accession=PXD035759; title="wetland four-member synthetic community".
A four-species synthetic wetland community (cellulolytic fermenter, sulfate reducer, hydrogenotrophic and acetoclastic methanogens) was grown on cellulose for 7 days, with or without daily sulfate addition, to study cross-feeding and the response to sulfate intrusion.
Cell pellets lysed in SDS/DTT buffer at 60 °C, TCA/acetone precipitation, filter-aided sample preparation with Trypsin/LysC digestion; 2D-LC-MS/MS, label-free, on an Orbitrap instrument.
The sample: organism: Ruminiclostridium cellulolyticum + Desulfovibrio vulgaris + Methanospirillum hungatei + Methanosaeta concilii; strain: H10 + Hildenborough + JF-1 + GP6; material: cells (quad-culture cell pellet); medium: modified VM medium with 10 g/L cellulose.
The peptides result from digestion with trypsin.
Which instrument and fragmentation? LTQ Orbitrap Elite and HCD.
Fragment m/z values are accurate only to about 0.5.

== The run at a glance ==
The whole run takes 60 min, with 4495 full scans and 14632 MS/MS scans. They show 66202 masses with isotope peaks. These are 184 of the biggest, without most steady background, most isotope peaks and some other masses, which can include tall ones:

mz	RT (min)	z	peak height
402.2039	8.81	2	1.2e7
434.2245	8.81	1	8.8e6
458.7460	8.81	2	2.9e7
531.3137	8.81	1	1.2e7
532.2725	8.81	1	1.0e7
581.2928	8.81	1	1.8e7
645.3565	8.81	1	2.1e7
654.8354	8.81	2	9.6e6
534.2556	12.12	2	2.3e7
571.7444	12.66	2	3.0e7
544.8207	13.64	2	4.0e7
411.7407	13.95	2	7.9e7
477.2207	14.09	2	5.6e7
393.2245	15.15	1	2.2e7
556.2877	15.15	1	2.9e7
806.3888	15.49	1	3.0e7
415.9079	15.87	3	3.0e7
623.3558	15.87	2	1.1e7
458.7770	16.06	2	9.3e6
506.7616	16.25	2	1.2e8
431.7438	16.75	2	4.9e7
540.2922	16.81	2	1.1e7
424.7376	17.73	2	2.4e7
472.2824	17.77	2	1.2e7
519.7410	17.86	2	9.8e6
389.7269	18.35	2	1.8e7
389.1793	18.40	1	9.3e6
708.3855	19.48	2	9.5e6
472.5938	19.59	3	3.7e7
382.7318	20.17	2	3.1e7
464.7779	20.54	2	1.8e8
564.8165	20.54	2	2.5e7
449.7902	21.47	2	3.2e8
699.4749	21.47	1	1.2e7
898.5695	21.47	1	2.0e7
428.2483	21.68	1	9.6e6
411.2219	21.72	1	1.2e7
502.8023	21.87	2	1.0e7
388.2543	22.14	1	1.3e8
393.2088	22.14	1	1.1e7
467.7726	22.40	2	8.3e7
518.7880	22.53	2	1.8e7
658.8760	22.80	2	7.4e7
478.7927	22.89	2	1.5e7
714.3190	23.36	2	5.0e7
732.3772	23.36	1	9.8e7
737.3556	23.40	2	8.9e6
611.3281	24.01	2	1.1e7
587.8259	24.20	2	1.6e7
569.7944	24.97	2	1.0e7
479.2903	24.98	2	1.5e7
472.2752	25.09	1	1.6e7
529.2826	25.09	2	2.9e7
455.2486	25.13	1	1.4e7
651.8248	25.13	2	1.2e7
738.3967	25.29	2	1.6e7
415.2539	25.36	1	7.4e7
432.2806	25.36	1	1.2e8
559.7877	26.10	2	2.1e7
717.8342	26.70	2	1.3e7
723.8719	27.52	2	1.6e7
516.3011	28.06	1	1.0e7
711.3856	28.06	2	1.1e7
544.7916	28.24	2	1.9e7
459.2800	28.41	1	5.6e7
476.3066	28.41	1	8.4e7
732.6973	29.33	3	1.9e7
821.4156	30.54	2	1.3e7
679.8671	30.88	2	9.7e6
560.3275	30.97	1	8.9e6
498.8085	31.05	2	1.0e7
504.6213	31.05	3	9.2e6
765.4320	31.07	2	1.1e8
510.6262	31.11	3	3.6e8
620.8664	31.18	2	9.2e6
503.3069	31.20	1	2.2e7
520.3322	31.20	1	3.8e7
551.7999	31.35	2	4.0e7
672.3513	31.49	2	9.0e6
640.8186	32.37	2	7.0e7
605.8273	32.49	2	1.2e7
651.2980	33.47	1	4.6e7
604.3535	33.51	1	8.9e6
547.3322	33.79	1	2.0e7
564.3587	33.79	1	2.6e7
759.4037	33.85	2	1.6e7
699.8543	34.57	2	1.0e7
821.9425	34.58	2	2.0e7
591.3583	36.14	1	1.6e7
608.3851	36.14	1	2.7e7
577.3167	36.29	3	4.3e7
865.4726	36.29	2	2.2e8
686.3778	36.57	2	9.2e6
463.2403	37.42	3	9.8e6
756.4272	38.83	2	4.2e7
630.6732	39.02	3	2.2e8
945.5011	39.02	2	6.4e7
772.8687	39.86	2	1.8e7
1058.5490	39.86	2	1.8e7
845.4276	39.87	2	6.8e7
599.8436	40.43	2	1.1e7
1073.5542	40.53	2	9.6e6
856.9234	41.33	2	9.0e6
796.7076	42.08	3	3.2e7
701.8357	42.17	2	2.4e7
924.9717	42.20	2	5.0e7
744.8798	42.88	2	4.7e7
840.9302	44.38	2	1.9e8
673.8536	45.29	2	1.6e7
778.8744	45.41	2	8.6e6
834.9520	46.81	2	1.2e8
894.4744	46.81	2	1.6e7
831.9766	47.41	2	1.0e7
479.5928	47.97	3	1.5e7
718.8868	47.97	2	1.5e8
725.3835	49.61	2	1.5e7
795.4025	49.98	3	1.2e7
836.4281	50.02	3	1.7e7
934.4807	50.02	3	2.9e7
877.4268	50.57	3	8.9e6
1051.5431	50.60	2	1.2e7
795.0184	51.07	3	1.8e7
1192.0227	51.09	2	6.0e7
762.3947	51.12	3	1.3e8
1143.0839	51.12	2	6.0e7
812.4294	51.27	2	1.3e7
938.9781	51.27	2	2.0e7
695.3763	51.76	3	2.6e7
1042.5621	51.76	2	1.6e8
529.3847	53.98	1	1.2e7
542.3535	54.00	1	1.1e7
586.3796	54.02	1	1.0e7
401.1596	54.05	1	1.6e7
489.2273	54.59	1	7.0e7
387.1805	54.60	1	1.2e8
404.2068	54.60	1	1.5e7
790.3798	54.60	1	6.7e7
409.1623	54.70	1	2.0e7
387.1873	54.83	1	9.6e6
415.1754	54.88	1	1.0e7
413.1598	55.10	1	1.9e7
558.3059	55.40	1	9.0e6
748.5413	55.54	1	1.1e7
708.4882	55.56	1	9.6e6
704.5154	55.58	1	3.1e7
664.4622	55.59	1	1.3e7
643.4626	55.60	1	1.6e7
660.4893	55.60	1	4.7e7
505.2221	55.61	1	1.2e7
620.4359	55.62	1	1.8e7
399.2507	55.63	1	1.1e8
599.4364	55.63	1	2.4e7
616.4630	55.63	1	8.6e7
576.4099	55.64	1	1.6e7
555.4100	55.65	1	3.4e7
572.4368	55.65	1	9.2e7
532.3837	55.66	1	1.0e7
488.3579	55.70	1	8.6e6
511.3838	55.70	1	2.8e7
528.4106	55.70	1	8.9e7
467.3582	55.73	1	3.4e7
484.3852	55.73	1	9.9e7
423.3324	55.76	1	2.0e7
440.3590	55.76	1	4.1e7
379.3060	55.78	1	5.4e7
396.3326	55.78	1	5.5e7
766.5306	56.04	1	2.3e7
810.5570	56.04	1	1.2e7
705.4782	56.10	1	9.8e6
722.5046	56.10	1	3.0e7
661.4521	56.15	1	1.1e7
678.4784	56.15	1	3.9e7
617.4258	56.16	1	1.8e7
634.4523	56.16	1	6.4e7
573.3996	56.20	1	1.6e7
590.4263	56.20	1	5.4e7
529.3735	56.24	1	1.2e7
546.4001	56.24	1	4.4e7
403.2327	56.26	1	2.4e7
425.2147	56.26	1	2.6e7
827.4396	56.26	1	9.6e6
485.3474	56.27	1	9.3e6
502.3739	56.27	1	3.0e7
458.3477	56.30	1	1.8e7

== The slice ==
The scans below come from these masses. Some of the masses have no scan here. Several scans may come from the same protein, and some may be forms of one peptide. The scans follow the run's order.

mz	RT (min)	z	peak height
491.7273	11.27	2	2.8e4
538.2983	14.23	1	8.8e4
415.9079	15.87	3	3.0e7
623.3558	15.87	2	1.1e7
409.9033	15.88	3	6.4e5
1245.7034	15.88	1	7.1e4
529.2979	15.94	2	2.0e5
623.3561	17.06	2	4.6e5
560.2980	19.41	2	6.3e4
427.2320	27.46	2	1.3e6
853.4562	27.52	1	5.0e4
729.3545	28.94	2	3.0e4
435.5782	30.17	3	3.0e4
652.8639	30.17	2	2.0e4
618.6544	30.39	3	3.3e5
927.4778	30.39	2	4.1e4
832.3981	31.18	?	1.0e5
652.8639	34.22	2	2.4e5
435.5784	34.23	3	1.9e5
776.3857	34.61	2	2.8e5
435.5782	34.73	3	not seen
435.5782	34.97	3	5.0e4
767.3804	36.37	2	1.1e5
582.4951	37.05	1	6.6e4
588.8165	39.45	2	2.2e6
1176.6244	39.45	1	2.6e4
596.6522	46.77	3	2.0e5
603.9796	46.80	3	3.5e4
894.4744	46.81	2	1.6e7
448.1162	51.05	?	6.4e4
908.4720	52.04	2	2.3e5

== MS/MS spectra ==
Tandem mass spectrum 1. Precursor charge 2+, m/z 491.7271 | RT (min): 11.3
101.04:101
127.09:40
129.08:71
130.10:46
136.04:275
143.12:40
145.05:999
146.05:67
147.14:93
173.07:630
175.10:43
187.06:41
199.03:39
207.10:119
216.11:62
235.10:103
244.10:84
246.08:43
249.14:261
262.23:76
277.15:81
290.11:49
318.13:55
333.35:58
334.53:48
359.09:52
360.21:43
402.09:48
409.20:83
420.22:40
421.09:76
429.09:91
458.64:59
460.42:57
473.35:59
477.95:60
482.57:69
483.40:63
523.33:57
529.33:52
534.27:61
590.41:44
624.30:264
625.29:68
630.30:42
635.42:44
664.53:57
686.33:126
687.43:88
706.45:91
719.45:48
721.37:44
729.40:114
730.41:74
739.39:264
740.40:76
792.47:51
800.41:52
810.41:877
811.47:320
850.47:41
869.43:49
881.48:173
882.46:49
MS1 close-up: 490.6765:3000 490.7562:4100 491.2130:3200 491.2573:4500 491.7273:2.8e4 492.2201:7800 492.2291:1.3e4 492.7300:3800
Candidates:
* TAADTNFDK - 99%
Explained peaks: 129.08 y1-18 | 145.05 a2 | 147.14 y1 | 173.07 b2 | 216.11 a3 | 244.10 b3 | 359.09 b4 | 409.20 y3 | 523.33 y4 | 624.30 y5 | 625.29 y5 iso1 | 739.39 y6 | 740.40 y6 iso1 | 792.47 y7-18 | 810.41 y7 | 811.47 y7 iso1 | 881.48 y8 | 882.46 y8 iso1

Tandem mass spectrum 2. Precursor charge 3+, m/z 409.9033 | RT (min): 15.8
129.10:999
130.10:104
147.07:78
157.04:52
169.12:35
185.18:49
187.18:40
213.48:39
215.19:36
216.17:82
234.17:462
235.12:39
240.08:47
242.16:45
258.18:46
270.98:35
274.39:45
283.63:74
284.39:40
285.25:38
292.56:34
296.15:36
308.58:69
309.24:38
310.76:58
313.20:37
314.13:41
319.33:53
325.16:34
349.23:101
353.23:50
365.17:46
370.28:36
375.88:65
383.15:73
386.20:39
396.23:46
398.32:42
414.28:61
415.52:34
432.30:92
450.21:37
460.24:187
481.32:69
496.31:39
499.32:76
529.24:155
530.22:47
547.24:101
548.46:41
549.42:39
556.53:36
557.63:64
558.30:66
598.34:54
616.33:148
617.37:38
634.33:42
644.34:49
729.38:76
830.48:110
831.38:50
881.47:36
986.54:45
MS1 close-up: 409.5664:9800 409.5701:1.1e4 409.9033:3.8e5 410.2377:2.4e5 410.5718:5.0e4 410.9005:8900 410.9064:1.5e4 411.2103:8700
Candidates: unknown

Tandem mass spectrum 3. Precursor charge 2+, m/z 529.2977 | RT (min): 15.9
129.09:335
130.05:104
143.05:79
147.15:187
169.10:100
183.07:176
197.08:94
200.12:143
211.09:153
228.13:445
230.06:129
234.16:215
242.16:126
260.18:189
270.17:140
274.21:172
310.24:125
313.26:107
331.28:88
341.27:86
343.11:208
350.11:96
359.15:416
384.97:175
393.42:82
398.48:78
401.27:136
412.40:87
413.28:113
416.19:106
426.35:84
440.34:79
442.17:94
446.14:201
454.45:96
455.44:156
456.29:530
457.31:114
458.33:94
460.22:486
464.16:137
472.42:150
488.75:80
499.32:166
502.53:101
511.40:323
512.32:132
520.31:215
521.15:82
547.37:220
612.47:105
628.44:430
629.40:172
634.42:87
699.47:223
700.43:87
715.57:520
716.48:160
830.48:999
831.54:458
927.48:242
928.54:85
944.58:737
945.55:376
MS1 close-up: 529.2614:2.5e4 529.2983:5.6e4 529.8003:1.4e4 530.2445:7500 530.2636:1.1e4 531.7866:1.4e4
Candidates:
* INDSTAPVIK - 99%
Explained peaks: 129.09 y1-18 | 147.15 y1 | 200.12 a2 | 211.09 b2-17 | 228.13 b2 | 242.16 y2-18 | 260.18 y2 | 341.27 y3-18 | 343.11 b3 | 359.15 y3 | 456.29 y4 | 457.31 y4 iso1 | 520.31 prec-18^2 | 628.44 y6 | 629.40 y6 iso1 | 699.47 b7 | 700.43 b7 iso1 | 715.57 y7 | 716.48 y7 iso1 | 830.48 y8 | 831.54 y8 iso1 | 927.48 y9-17 | 928.54 y9-17 iso1 | 944.58 y9 | 945.55 y9 iso1

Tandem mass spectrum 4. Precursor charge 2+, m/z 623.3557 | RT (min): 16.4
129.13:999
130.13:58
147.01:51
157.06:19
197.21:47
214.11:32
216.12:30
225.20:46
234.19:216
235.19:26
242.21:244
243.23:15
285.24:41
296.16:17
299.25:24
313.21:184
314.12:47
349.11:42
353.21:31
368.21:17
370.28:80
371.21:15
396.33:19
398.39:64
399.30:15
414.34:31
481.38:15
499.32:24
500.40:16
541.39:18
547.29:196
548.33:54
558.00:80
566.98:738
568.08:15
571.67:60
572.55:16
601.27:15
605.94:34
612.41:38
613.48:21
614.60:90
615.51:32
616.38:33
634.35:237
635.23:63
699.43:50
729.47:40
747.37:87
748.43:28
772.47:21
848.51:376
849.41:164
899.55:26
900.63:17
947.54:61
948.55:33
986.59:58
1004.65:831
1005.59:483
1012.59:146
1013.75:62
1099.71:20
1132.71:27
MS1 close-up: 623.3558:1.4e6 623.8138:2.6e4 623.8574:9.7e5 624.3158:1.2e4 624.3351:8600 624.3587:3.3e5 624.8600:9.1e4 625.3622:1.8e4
Candidates:
* IKGVTLSPTDSK - 99%
Explained peaks: 129.13 y1-18 | 147.01 y1 | 216.12 y2-18 | 225.20 b2-17 | 234.19 y2 | 242.21 b2 | 299.25 b3 | 349.11 y3 | 370.28 a4 | 398.39 b4 | 399.30 b4 iso1 | 481.38 b5-18 | 499.32 b5 | 547.29 y5 | 548.33 y5 iso1 | 566.98 y11^2 | 612.41 b6 | 614.60 prec-18^2 | 616.38 y6-18 | 634.35 y6 | 635.23 y6 iso1 | 699.43 b7 | 729.47 y7-18 | 747.37 y7 | 748.43 y7 iso1 | 848.51 y8 | 849.41 y8 iso1 | 947.54 y9 | 948.55 y9 iso1 | 986.59 y10-18 | 1004.65 y10 | 1005.59 y10 iso1 | 1012.59 b10 | 1013.75 b10 iso1 | 1099.71 b11 | 1132.71 y11

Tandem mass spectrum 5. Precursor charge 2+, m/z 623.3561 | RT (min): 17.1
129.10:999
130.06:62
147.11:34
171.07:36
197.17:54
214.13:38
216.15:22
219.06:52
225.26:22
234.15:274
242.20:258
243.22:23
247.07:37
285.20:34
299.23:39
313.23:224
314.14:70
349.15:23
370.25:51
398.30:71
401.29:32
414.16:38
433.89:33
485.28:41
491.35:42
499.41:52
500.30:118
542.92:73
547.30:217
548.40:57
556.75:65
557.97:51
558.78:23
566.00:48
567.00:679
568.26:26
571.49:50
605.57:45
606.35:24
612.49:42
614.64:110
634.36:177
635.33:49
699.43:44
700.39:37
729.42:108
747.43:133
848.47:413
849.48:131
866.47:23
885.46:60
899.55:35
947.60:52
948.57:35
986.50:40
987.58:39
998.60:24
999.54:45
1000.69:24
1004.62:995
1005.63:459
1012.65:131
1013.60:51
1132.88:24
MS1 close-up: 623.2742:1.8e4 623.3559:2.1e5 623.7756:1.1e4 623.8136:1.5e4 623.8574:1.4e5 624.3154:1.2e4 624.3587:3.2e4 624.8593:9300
The same precursor as scan 4. The peaks in common include scan 4's y3, y5, y6, y7, y8, y9, y10 and y11^2.
Candidates:
* IKGVTLSPTDSK - 99%
Explained peaks: 129.10 y1-18 | 147.11 y1 | 214.13 a2 | 216.15 y2-18 | 225.26 b2-17 | 234.15 y2 | 242.20 b2 | 299.23 b3 | 349.15 y3 | 370.25 a4 | 398.30 b4 | 499.41 b5 | 547.30 y5 | 548.40 y5 iso1 | 567.00 y11^2 | 612.49 b6 | 614.64 prec-18^2 | 634.36 y6 | 635.33 y6 iso1 | 699.43 b7 | 729.42 y7-18 | 747.43 y7 | 848.47 y8 | 849.48 y8 iso1 | 947.60 y9 | 948.57 y9 iso1 | 986.50 y10-18 | 1004.62 y10 | 1005.63 y10 iso1 | 1012.65 b10 | 1013.60 b10 iso1

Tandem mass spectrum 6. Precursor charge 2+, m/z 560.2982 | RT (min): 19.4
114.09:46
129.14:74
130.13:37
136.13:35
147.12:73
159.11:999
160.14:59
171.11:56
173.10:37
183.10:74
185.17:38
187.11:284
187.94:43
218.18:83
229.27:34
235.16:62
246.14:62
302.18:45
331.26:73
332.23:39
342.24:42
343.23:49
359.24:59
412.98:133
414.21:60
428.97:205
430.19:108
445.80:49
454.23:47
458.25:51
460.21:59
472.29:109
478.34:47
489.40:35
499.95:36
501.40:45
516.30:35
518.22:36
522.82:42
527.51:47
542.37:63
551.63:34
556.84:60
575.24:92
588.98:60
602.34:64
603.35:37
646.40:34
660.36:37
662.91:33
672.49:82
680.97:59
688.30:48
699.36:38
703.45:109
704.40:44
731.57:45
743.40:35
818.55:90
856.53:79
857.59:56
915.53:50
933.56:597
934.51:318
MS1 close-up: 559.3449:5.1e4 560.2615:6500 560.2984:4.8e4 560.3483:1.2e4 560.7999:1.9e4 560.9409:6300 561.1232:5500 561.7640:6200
Candidates:
* SVDDTTAAIVK - 99%
Explained peaks: 129.14 y1-18 | 147.12 y1 | 159.11 a2 | 187.11 b2 | 246.14 y2 | 302.18 b3 | 342.24 y3-17 | 359.24 y3 | 501.40 y5 | 518.22 b5 | 602.34 y6 | 672.49 b7-18 | 703.45 y7 | 704.40 y7 iso1 | 743.40 b8-18 | 818.55 y8 | 856.53 b9-18 | 857.59 b9-18 iso1 | 915.53 y9-18 | 933.56 y9 | 934.51 y9 iso1

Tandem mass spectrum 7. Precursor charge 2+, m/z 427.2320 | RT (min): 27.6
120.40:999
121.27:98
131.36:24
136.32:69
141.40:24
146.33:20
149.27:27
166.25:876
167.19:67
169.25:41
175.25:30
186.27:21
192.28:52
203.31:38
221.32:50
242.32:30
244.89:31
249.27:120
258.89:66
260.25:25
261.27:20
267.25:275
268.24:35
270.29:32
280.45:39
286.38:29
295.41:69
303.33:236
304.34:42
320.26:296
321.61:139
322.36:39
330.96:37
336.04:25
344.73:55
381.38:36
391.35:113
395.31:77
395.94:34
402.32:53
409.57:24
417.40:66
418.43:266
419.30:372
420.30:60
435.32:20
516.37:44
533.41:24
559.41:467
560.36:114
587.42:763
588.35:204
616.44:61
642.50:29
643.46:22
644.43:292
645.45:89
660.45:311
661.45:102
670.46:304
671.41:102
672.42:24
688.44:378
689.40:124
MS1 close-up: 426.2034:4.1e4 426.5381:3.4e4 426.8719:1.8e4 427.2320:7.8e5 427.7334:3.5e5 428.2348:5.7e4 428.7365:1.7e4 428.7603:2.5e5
Candidates:
* YRVPATF - 95%
Explained peaks: 166.25 y1 | 249.27 y2-18 | 267.25 y2 | 303.33 b2-17 | 320.26 b2 | 391.35 a3 | 402.32 b3-17 | 418.43 prec-18^2 | 419.30 b3 | 420.30 b3 iso1 | 435.32 y4 | 587.42 b5 | 588.35 b5 iso1 | 670.46 b6-18 | 688.44 b6 | 689.40 b6 iso1

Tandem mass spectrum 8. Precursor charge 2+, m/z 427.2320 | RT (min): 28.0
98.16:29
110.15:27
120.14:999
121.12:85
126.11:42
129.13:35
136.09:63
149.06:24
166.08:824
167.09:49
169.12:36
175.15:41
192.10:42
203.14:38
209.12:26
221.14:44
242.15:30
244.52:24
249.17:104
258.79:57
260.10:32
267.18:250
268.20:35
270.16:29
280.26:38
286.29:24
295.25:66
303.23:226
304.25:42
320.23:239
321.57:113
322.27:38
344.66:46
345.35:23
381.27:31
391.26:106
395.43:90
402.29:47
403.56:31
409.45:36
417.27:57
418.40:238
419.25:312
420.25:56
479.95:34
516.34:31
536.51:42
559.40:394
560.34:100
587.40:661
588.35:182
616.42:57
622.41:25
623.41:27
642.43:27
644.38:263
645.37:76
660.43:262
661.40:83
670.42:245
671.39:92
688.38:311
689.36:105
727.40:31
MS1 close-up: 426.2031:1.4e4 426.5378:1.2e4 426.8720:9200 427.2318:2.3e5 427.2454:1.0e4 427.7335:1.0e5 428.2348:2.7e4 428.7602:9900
The same precursor as scan 7 and at about the same time. The peaks in common include that scan's b2, b3, b5, b6, y1 and y2.
Candidates:
* YRVPATF - 99%
Explained peaks: 120.14 immonium F | 166.08 y1 | 249.17 y2-18 | 267.18 y2 | 303.23 b2-17 | 320.23 b2 | 391.26 a3 | 402.29 b3-17 | 417.27 y4-18 | 418.40 prec-18^2 | 419.25 b3 | 420.25 b3 iso1 | 559.40 a5 | 587.40 b5 | 588.35 b5 iso1 | 660.43 a6 | 670.42 b6-18 | 688.38 b6 | 689.36 b6 iso1

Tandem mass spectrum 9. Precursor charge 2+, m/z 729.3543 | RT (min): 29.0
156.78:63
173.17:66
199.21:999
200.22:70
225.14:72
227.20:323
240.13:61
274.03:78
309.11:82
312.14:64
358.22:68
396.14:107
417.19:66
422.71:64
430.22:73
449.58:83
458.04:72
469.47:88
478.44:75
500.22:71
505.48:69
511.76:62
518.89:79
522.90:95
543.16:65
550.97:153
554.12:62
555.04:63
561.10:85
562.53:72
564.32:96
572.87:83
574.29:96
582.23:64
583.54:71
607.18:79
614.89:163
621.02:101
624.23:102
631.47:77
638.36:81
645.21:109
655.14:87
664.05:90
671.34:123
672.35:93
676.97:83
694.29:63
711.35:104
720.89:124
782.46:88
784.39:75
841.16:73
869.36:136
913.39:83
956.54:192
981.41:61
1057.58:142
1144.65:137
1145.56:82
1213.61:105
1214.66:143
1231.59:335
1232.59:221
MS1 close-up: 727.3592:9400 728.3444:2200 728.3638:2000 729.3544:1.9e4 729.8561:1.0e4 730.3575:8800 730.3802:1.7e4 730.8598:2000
Candidates:
* IISSGSEIGNHSWA - 99%
Explained peaks: 199.21 a2 | 227.20 b2 | 430.22 a5 | 500.22 y4 | 572.87 y11^2 | 664.05 y13-18^2 | 671.34 y6 | 784.39 y7 | 913.39 y8 | 1057.58 y10 | 1144.65 y11 | 1145.56 y11 iso1 | 1213.61 y12-18 | 1231.59 y12 | 1232.59 y12 iso1

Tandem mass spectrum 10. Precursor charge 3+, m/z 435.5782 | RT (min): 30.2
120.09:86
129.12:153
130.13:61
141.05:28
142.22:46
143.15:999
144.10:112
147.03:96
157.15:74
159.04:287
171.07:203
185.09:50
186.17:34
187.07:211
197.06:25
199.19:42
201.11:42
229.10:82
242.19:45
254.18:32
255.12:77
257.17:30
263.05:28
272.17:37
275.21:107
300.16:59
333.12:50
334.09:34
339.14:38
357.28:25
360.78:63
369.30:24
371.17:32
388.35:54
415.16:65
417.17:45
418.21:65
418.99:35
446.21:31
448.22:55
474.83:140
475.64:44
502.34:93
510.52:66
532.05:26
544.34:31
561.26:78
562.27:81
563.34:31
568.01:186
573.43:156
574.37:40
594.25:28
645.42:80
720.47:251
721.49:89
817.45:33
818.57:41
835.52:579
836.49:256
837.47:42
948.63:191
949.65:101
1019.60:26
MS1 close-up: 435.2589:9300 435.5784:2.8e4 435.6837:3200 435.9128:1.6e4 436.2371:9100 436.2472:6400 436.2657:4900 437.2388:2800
Candidates:
* AVDAIDFANLKK - 99%
Explained peaks: 120.09 immonium F | 129.12 y1-18 | 143.15 a2 | 147.03 y1 | 171.07 b2 | 257.17 y2-18 | 275.21 y2 | 339.14 b4-18 | 357.28 b4 | 360.78 y6^2 | 388.35 y3 | 418.21 y7^2 | 474.83 y8^2 | 502.34 y4 | 510.52 y9^2 | 568.01 y10^2 | 573.43 y5 | 574.37 y5 iso1 | 720.47 y6 | 721.49 y6 iso1 | 817.45 y7-18 | 835.52 y7 | 836.49 y7 iso1 | 948.63 y8 | 949.65 y8 iso1 | 1019.60 y9

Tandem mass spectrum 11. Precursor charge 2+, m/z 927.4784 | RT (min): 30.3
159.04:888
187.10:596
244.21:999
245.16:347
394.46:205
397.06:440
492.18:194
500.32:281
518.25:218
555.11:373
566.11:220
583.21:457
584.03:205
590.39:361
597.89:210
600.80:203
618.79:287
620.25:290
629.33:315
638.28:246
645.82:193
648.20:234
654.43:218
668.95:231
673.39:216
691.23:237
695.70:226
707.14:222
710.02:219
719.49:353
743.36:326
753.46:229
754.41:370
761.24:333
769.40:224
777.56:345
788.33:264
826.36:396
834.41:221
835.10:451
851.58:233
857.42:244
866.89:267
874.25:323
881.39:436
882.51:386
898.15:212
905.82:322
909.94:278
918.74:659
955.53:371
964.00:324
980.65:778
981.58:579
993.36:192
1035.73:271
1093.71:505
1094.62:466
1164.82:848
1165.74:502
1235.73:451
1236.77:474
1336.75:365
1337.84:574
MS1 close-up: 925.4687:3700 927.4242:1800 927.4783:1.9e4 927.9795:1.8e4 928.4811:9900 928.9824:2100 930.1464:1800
Against scan 6, this peptide measures about 734.36 Da heavier. Shared peaks include that scan's b2 and b5. Moved by the same mass: that scan's y1 to 881.39 (y8 here), y2 to 980.65 (y9 here), y3 to 1093.71 (y10 here), y5 to 1235.73 (y12 here), y6 to 1336.75 (y13 here).
Candidates:
* SVDDTTAAIVKYSGTTPK - 99%
Explained peaks: 159.04 a2 | 187.10 b2 | 244.21 y2 | 500.32 b5-18 | 518.25 b5 | 583.21 y11^2 | 590.39 y6 | 668.95 y13^2 | 719.49 y14^2 | 743.36 b8-18 | 753.46 y7 | 761.24 b8 | 834.41 y16^2 | 881.39 y8 | 918.74 prec-18^2 | 955.53 b10-18 | 980.65 y9 | 981.58 y9 iso1 | 1093.71 y10 | 1164.82 y11 | 1165.74 y11 iso1 | 1235.73 y12 | 1336.75 y13

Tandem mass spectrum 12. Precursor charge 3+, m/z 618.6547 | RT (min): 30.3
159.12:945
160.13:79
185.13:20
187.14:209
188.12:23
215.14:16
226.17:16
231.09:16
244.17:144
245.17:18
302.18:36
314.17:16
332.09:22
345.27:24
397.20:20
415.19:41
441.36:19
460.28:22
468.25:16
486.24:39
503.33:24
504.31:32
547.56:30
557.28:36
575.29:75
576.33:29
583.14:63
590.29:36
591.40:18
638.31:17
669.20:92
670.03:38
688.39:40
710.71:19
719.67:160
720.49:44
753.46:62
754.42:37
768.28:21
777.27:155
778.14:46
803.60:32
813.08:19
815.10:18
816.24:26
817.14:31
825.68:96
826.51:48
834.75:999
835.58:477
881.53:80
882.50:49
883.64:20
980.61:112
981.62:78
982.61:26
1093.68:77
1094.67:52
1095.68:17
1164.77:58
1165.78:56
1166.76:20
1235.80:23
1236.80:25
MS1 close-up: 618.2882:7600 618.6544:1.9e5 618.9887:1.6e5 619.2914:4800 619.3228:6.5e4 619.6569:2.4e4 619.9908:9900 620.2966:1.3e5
The same neutral mass as scan 11, at another charge and at about the same time. Shared peaks include scan 11's y8, y9, y10, y11, y12, y13^2, y14^2 and y16^2.
Candidates:
* SVDDTTAAIVKYSGTTPK - 99%
Explained peaks: 159.12 a2 | 187.14 b2 | 244.17 y2 | 302.18 b3 | 345.27 y3 | 503.33 y5 | 547.56 y10^2 | 590.29 y6 | 591.40 y6 iso1 | 669.20 y13^2 | 719.67 y14^2 | 753.46 y7 | 754.42 y7 iso1 | 777.27 y15^2 | 825.68 y16-18^2 | 834.75 y16^2 | 881.53 y8 | 882.50 y8 iso1 | 980.61 y9 | 981.62 y9 iso1 | 1093.68 y10 | 1094.67 y10 iso1 | 1164.77 y11 | 1235.80 y12

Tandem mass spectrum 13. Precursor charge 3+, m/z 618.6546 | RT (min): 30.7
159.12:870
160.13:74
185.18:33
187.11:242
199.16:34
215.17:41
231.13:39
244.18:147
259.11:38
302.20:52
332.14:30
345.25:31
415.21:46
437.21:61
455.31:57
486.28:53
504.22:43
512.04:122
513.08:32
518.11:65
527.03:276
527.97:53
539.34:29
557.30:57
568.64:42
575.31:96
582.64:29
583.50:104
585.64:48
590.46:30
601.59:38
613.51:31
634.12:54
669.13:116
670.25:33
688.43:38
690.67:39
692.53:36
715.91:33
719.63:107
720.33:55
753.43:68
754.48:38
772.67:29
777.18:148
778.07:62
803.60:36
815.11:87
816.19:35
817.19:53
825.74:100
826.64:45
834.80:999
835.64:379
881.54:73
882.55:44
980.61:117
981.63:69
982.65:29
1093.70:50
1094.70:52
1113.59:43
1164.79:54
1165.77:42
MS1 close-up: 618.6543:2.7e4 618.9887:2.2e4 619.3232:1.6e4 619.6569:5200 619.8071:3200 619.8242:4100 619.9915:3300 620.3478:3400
The same neutral mass as scan 11, at another charge and at about the same time. The peaks in common include scan 11's y7, y8, y9, y10, y11, y13^2, y14^2 and y16^2.
Candidates:
* SVDDTTAAIVKYSGTTPK - 99%
Explained peaks: 159.12 a2 | 187.11 b2 | 244.18 y2 | 302.20 b3 | 345.25 y3 | 486.28 y5-17 | 590.46 y6 | 669.13 y13^2 | 719.63 y14^2 | 753.43 y7 | 754.48 y7 iso1 | 777.18 y15^2 | 834.80 y16^2 | 881.54 y8 | 882.55 y8 iso1 | 980.61 y9 | 981.63 y9 iso1 | 1093.70 y10 | 1164.79 y11 | 1165.77 y11 iso1

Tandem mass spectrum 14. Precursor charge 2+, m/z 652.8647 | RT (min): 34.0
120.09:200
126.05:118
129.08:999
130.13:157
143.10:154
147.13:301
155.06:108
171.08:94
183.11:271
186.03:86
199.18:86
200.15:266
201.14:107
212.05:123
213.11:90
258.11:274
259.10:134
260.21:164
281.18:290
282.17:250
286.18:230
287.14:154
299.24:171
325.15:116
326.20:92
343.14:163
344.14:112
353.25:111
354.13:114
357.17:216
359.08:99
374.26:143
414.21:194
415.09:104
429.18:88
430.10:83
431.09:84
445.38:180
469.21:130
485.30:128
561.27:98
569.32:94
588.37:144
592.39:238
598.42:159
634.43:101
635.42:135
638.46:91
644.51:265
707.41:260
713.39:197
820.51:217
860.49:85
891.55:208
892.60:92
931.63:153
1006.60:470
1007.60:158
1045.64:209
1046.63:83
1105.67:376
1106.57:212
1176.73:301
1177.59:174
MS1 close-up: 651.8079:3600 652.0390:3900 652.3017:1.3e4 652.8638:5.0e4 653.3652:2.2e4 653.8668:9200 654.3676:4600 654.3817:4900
Candidates:
* KAVDAIDFANLK - 99%
Explained peaks: 120.09 immonium F | 129.08 y1-18 | 147.13 y1 | 183.11 b2-17 | 200.15 b2 | 260.21 y2 | 281.18 b3-18 | 299.24 b3 | 374.26 y3 | 414.21 b4 | 445.38 y4 | 485.30 b5 | 592.39 y5 | 598.42 b6 | 707.41 y6 | 713.39 b7 | 820.51 y7 | 860.49 b8 | 891.55 y8 | 892.60 y8 iso1 | 931.63 b9 | 1006.60 y9 | 1007.60 y9 iso1 | 1045.64 b10 | 1046.63 b10 iso1 | 1105.67 y10 | 1106.57 y10 iso1 | 1176.73 y11 | 1177.59 y11 iso1

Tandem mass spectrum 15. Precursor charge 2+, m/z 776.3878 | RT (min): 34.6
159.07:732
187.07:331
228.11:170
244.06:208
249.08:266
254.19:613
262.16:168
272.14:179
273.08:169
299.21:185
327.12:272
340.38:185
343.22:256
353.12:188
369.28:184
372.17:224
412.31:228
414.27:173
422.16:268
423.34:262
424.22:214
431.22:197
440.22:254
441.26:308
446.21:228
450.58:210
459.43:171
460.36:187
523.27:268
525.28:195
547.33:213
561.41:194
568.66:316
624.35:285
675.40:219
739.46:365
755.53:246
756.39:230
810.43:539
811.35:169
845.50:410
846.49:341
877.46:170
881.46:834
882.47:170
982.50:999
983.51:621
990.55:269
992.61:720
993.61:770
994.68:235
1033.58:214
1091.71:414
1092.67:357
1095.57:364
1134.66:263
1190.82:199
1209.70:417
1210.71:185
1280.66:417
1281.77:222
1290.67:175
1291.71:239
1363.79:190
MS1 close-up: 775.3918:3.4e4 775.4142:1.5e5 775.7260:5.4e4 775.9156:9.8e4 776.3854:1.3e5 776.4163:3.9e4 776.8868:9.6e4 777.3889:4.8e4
Relative to scan 1, the neutral mass is about 569.32 Da heavier. The peaks in common include scan 1's y4, y5, y6, y7 and y8.
Candidates:
* GTIANLTAADTNFDK - 99%
Explained peaks: 159.07 b2 | 254.19 b3-18 | 262.16 y2 | 272.14 b3 | 343.22 b4 | 440.22 b5-17 | 441.26 y8^2 | 523.27 y4 | 624.35 y5 | 739.46 y6 | 810.43 y7 | 811.35 y7 iso1 | 881.46 y8 | 882.47 y8 iso1 | 982.50 y9 | 983.51 y9 iso1 | 1095.57 y10 | 1209.70 y11 | 1210.71 y11 iso1 | 1280.66 y12 | 1281.77 y12 iso1 | 1290.67 b13

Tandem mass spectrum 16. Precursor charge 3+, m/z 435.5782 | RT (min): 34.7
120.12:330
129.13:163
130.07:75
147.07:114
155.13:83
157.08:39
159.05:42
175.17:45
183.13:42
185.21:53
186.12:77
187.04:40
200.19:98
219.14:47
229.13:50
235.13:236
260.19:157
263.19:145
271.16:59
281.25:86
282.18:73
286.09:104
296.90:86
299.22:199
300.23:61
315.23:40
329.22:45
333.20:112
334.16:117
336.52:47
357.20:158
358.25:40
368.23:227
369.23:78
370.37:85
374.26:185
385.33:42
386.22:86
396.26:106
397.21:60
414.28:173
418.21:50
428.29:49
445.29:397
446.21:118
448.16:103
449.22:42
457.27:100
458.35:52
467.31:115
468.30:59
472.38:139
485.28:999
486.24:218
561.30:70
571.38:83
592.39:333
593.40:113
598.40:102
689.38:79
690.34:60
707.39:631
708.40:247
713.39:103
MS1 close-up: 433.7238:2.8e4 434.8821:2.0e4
Same neutral mass as scan 14, in a different charge state. The peaks in common include scan 14's b6, b7, y1, y2, y3, y4, y5 and y6.
Candidates:
* KAVDAIDFANLK - 99%
Explained peaks: 120.12 immonium F | 129.13 y1-18 | 147.07 y1 | 183.13 b2-17 | 200.19 b2 | 260.19 y2 | 271.16 a3 | 281.25 b3-18 | 296.90 y5^2 | 299.22 b3 | 357.20 b7^2 or y3-17 | 374.26 y3 | 386.22 a4 | 396.26 b4-18 | 414.28 b4 | 428.29 y4-17 | 445.29 y4 | 457.27 a5 or b9-18^2 | 467.31 b5-18 | 485.28 b5 | 486.24 b5 iso1 | 592.39 y5 | 593.40 y5 iso1 | 598.40 b6 | 689.38 y6-18 | 707.39 y6 | 708.40 y6 iso1 | 713.39 b7

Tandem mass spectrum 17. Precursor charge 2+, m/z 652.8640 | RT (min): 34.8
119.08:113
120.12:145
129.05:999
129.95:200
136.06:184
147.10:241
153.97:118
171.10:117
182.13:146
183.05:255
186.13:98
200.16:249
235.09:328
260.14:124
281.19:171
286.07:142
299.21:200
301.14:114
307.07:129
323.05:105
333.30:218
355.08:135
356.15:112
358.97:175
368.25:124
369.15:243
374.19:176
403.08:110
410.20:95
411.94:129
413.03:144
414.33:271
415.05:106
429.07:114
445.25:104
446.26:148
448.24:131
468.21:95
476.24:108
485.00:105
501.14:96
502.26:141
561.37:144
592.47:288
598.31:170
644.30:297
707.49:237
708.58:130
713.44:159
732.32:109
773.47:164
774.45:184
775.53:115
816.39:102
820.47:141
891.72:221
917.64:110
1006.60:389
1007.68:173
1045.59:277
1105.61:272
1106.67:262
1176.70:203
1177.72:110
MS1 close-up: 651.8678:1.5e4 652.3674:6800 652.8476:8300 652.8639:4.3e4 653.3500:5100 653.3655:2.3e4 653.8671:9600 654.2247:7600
The same neutral mass as scan 16, at another charge and at about the same time. Shared peaks include that scan's b6, b7, y1, y2, y3, y4, y5 and y6.
Candidates:
* KAVDAIDFANLK - 99%
Explained peaks: 120.12 immonium F | 129.05 y1-18 | 147.10 y1 | 182.13 b2-18 | 183.05 b2-17 | 200.16 b2 | 260.14 y2 | 281.19 b3-18 | 299.21 b3 | 374.19 y3 | 414.33 b4 | 445.25 y4 | 468.21 b5-17 | 592.47 y5 | 598.31 b6 | 707.49 y6 | 708.58 y6 iso1 | 713.44 b7 | 820.47 y7 | 891.72 y8 | 1006.60 y9 | 1007.68 y9 iso1 | 1045.59 b10 | 1105.61 y10 | 1176.70 y11 | 1177.72 y11 iso1

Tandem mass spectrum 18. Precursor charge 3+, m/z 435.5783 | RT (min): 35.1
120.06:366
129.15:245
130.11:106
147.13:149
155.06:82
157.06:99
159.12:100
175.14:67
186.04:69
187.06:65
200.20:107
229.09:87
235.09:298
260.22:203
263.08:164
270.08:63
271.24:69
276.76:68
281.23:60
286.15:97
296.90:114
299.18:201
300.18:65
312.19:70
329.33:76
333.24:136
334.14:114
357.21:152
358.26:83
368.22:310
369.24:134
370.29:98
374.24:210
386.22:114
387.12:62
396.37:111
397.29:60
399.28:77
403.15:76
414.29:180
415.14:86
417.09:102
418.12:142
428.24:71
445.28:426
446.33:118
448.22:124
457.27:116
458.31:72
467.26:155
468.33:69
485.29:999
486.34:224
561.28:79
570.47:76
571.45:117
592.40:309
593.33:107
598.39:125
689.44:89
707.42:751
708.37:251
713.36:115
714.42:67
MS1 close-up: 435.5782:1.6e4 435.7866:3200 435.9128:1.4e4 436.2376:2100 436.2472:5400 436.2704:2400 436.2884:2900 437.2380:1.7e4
The same precursor as scan 16 and at about the same time. Shared peaks include scan 16's b7, y1, y2, y3, y4, y5, y5^2 and y6.
Candidates:
* KAVDAIDFANLK - 99%
Explained peaks: 120.06 immonium F | 129.15 y1-18 | 147.13 y1 | 200.20 b2 | 260.22 y2 | 271.24 a3 | 281.23 b3-18 | 296.90 y5^2 | 299.18 b3 | 357.21 b7^2 or y3-17 | 374.24 y3 | 386.22 a4 | 414.29 b4 | 428.24 y4-17 | 445.28 y4 | 457.27 a5 or b9-18^2 | 467.26 b5-18 | 485.29 b5 | 486.34 b5 iso1 | 592.40 y5 | 593.33 y5 iso1 | 598.39 b6 | 707.42 y6 | 708.37 y6 iso1 | 713.36 b7 | 714.42 b7 iso1

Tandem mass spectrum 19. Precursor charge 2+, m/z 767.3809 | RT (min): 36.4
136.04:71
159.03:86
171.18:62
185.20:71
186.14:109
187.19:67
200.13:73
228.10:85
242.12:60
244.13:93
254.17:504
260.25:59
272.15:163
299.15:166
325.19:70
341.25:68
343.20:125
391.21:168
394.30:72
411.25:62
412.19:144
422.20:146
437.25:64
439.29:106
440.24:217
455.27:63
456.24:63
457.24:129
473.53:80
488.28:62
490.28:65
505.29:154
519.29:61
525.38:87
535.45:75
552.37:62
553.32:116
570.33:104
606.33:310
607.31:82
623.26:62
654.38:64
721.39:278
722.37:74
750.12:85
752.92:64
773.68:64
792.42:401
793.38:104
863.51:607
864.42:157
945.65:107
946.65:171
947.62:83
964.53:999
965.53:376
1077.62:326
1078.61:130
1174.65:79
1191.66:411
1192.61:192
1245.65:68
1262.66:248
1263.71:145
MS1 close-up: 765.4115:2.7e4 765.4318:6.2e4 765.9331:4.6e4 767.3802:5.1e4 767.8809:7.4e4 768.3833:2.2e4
Against scan 15, this peptide measures about 18.01 Da lighter. Recurring here: scan 15's b2, b3 and b4. Shifted by that mass: scan 15's y4 to 505.29, y5 to 606.33, y6 to 721.39, y7 to 792.42, y8 to 863.51.
Candidates:
* GTIANLTAADTNFD(-h2o)K - 90%
Explained peaks: 159.03 b2 | 244.13 y2 or a3 | 254.17 b3-18 | 272.15 b3 | 325.19 b4-18 | 343.20 b4 | 391.21 y3 | 439.29 b5-18 | 440.24 b5-17 | 457.24 b5 | 488.28 y4-17 | 505.29 y4 | 552.37 b6-18 | 553.32 b6-17 | 570.33 b6 | 606.33 y5 | 607.31 y5 iso1 | 654.38 b7-17 | 721.39 y6 | 722.37 y6 iso1 | 792.42 y7 | 793.38 y7 iso1 | 863.51 y8 | 864.42 y8 iso1 | 964.53 y9 | 965.53 y9 iso1 | 1077.62 y10 | 1078.61 y10 iso1 | 1174.65 y11-17 | 1191.66 y11 | 1192.61 y11 iso1 | 1245.65 y12-17 | 1262.66 y12 | 1263.71 y12 iso1

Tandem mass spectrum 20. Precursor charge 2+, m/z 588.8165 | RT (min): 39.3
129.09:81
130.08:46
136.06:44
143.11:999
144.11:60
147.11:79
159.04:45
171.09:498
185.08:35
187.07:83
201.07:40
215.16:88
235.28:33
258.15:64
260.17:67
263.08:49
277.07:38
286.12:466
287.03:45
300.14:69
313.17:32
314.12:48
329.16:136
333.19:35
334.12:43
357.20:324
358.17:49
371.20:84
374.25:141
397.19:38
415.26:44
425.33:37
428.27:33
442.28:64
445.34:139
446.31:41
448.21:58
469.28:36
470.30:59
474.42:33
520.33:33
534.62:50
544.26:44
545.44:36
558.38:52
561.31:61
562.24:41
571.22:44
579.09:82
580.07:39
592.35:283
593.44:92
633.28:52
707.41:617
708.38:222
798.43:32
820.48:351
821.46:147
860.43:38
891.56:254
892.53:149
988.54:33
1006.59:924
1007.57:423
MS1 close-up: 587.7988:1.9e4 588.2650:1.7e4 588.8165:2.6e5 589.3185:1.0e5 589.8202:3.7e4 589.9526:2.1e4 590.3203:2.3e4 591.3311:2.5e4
Against scan 10, this peptide measures about 128.09 Da lighter. Shared peaks include that scan's b2, b4 and y1. Shifted by that mass: scan 10's y3 to 260.17 (y2 here), y4 to 374.25 (y3 here), y5 to 445.34 (y4 here), y6 to 592.35 (y5 here), y7 to 707.41 (y6 here).
Candidates:
* AVDAIDFANLK - 99%
Explained peaks: 129.09 y1-18 | 143.11 a2 | 147.11 y1 | 171.09 b2 | 258.15 a3 | 260.17 y2 | 286.12 b3 | 329.16 a4 | 357.20 b4 | 358.17 b4 iso1 | 374.25 y3 | 428.27 y4-17 | 442.28 a5 | 445.34 y4 | 470.30 b5 | 592.35 y5 | 593.44 y5 iso1 | 707.41 y6 | 708.38 y6 iso1 | 820.48 y7 | 821.46 y7 iso1 | 891.56 y8 | 892.53 y8 iso1 | 988.54 y9-18 | 1006.59 y9 | 1007.57 y9 iso1

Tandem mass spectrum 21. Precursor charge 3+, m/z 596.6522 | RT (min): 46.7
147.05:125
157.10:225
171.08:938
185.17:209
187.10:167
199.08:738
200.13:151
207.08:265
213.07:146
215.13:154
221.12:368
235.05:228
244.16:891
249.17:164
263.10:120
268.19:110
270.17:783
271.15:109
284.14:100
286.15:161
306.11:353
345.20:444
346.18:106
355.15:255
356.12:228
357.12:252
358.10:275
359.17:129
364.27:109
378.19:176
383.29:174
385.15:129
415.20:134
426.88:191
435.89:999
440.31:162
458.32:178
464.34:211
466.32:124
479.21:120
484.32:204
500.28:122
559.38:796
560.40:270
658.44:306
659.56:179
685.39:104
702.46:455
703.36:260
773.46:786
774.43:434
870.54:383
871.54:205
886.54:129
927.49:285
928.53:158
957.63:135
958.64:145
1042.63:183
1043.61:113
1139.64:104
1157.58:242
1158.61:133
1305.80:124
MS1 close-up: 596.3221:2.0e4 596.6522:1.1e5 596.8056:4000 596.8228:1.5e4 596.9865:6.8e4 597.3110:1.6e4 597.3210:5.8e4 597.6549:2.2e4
Candidates:
* VVALTFDDGPDVTLTPK - 99%
Explained peaks: 147.05 y1 | 171.08 a2 | 199.08 b2 | 244.16 y2 | 270.17 b3 | 345.20 y3 | 383.29 b4 | 426.88 y8-18^2 | 435.89 y8^2 | 440.31 y4-18 | 458.32 y4 | 464.34 y9^2 | 466.32 b5-18 | 484.32 b5 | 559.38 y5 | 560.40 y5 iso1 | 658.44 y6 | 773.46 y7 | 774.43 y7 iso1 | 870.54 y8 | 871.54 y8 iso1 | 927.49 y9 | 928.53 y9 iso1 | 1042.63 y10 | 1043.61 y10 iso1 | 1157.58 y11 | 1158.61 y11 iso1

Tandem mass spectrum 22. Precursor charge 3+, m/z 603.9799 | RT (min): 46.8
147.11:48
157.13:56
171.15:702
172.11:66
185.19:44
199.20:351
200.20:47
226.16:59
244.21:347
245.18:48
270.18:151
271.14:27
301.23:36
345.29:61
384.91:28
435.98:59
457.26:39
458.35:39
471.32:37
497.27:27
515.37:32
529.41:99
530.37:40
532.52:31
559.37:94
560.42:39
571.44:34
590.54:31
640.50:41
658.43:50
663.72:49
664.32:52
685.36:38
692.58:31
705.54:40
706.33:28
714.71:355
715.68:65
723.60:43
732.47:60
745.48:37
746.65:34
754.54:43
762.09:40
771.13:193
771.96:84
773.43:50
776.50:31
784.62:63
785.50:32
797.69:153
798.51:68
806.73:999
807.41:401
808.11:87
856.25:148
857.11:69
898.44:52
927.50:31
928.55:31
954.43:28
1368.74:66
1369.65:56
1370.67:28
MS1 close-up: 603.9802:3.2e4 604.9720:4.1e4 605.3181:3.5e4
Against scan 21, the neutral mass is about 21.98 Da heavier. The peaks in common include scan 21's y2, y3, y4, y5, y6, y7, y8^2 and y9.
Candidates:
* VVALTFDDGPDVTLTPK with a sodium ion in place of a proton (+21.982 Da) (unlocalised) - 90%
Explained peaks: 147.11 y1 | 171.15 a2 | 199.20 b2 | 226.16 y2-18 | 244.21 y2 | 270.18 b3 | 345.29 y3 | 435.98 y8^2 | 458.35 y4 | 559.37 y5 | 560.42 y5 iso1 | 590.54 y11^2 | 640.50 y6-18 | 658.43 y6 | 714.71 y13^2 | 771.13 y14^2 | 773.43 y7 | 797.69 y15-18^2 | 806.73 y15^2 | 856.25 y16^2 | 927.50 y9

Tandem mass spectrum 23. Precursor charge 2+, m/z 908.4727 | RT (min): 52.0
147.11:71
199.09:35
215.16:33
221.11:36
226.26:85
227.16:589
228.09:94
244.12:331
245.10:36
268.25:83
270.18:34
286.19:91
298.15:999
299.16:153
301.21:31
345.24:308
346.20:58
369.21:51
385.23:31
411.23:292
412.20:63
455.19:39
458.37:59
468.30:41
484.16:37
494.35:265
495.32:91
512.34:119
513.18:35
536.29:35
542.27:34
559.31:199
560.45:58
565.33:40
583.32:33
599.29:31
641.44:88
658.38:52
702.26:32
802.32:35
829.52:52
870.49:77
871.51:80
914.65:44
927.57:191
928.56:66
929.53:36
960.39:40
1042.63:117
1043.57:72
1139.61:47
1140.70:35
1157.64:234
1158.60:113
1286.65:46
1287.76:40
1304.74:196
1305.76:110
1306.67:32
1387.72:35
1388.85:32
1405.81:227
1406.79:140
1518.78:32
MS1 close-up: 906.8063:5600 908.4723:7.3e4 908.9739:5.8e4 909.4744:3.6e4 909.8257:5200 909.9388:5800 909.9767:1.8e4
Compared with scan 21, this peptide measures about 28.00 Da heavier. Shared peaks include that scan's y3, y4, y5, y6, y8, y9, y10 and y11. Moved by the same mass: that scan's b2 to 227.16, b3 to 298.15, b4 to 411.23, b5 to 512.34.
Candidates:
* (fo)-VVALTFDDGPDVTLTPK - 80%
Explained peaks: 147.11 y1 | 199.09 a2 | 226.26 y2-18 | 227.16 b2 | 244.12 y2 | 270.18 a3 | 298.15 b3 | 345.24 y3 | 411.23 b4 | 412.20 b4 iso1 | 458.37 y4 | 494.35 b5-18 | 495.32 b5-18 iso1 | 512.34 b5 | 513.18 b5 iso1 | 542.27 y5-17 | 559.31 y5 | 560.45 y5 iso1 | 641.44 b6-18 or y6-17 | 658.38 y6 | 870.49 y8 | 871.51 b8-18 | 927.57 y9 | 1042.63 y10 | 1043.57 b10 | 1139.61 y11-18 | 1140.70 y11-18 iso1 | 1157.64 y11 | 1158.60 b11 | 1286.65 y12-18 | 1287.76 y12-18 iso1 | 1304.74 y12 | 1305.76 y12 iso1 | 1387.72 y13-18 | 1388.85 y13-18 iso1 | 1405.81 y13 | 1406.79 y13 iso1 | 1518.78 y14

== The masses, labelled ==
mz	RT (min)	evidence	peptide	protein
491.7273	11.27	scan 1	TAADTNFDK	cellulase (B8I593)
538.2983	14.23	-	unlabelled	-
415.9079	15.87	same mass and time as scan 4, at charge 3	IKGVTLSPTDSK	cellulase (B8I593)
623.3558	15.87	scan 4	IKGVTLSPTDSK	cellulase (B8I593)
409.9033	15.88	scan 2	unlabelled	-
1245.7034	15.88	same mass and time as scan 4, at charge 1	IKGVTLSPTDSK	cellulase (B8I593)
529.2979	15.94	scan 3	INDSTAPVIK	cellulase (B8I593)
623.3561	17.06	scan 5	IKGVTLSPTDSK	cellulase (B8I593)
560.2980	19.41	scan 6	SVDDTTAAIVK	cellulase (B8I593)
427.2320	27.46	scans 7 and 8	YRVPATF	cellulase (B8I593)
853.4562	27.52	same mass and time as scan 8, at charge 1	YRVPATF	cellulase (B8I593)
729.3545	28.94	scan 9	IISSGSEIGNHSWA	cellulase (B8I593)
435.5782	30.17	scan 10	AVDAIDFANLKK	cellulase (B8I593)
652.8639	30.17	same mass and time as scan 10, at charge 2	AVDAIDFANLKK	cellulase (B8I593)
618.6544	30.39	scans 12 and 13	SVDDTTAAIVKYSGTTPK	cellulase (B8I593)
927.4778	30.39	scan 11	SVDDTTAAIVKYSGTTPK	cellulase (B8I593)
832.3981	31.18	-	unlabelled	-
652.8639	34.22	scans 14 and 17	KAVDAIDFANLK	cellulase (B8I593)
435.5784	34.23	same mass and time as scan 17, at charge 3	KAVDAIDFANLK	cellulase (B8I593)
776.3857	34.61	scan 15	GTIANLTAADTNFDK	cellulase (B8I593)
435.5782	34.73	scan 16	KAVDAIDFANLK	cellulase (B8I593)
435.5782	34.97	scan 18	KAVDAIDFANLK	cellulase (B8I593)
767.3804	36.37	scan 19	GTIANLTAADTNFD(-h2o)K	cellulase (B8I593)
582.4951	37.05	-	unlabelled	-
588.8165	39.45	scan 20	AVDAIDFANLK	cellulase (B8I593)
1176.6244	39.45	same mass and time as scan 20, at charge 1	AVDAIDFANLK	cellulase (B8I593)
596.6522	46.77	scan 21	VVALTFDDGPDVTLTPK	cellulase (B8I593)
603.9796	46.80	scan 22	VVALTFDDGPDVTLTPK and a sodium ion in place of a proton (+21.982 Da), position not fixed by the fragments	cellulase (B8I593)
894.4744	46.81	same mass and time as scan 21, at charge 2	VVALTFDDGPDVTLTPK	cellulase (B8I593)
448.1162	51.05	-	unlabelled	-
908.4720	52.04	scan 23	(fo)-VVALTFDDGPDVTLTPK (uncertain)	cellulase (B8I593), if the peptide is right

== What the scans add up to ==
- Scans 1, 3, 4, 5, 6, 7, 8, 9, 10, 11, 12, 13, 14, 15, 16, 17, 18, 19, 20, 21 and 22: 12 peptides of cellulase (Ccel_0286, B8I593). These scans cover residues 61-87, 106-122, 130-136, 143-152, 154-167, 182-199 and 291-302 of its 308 residues. Scan 23 may belong here too.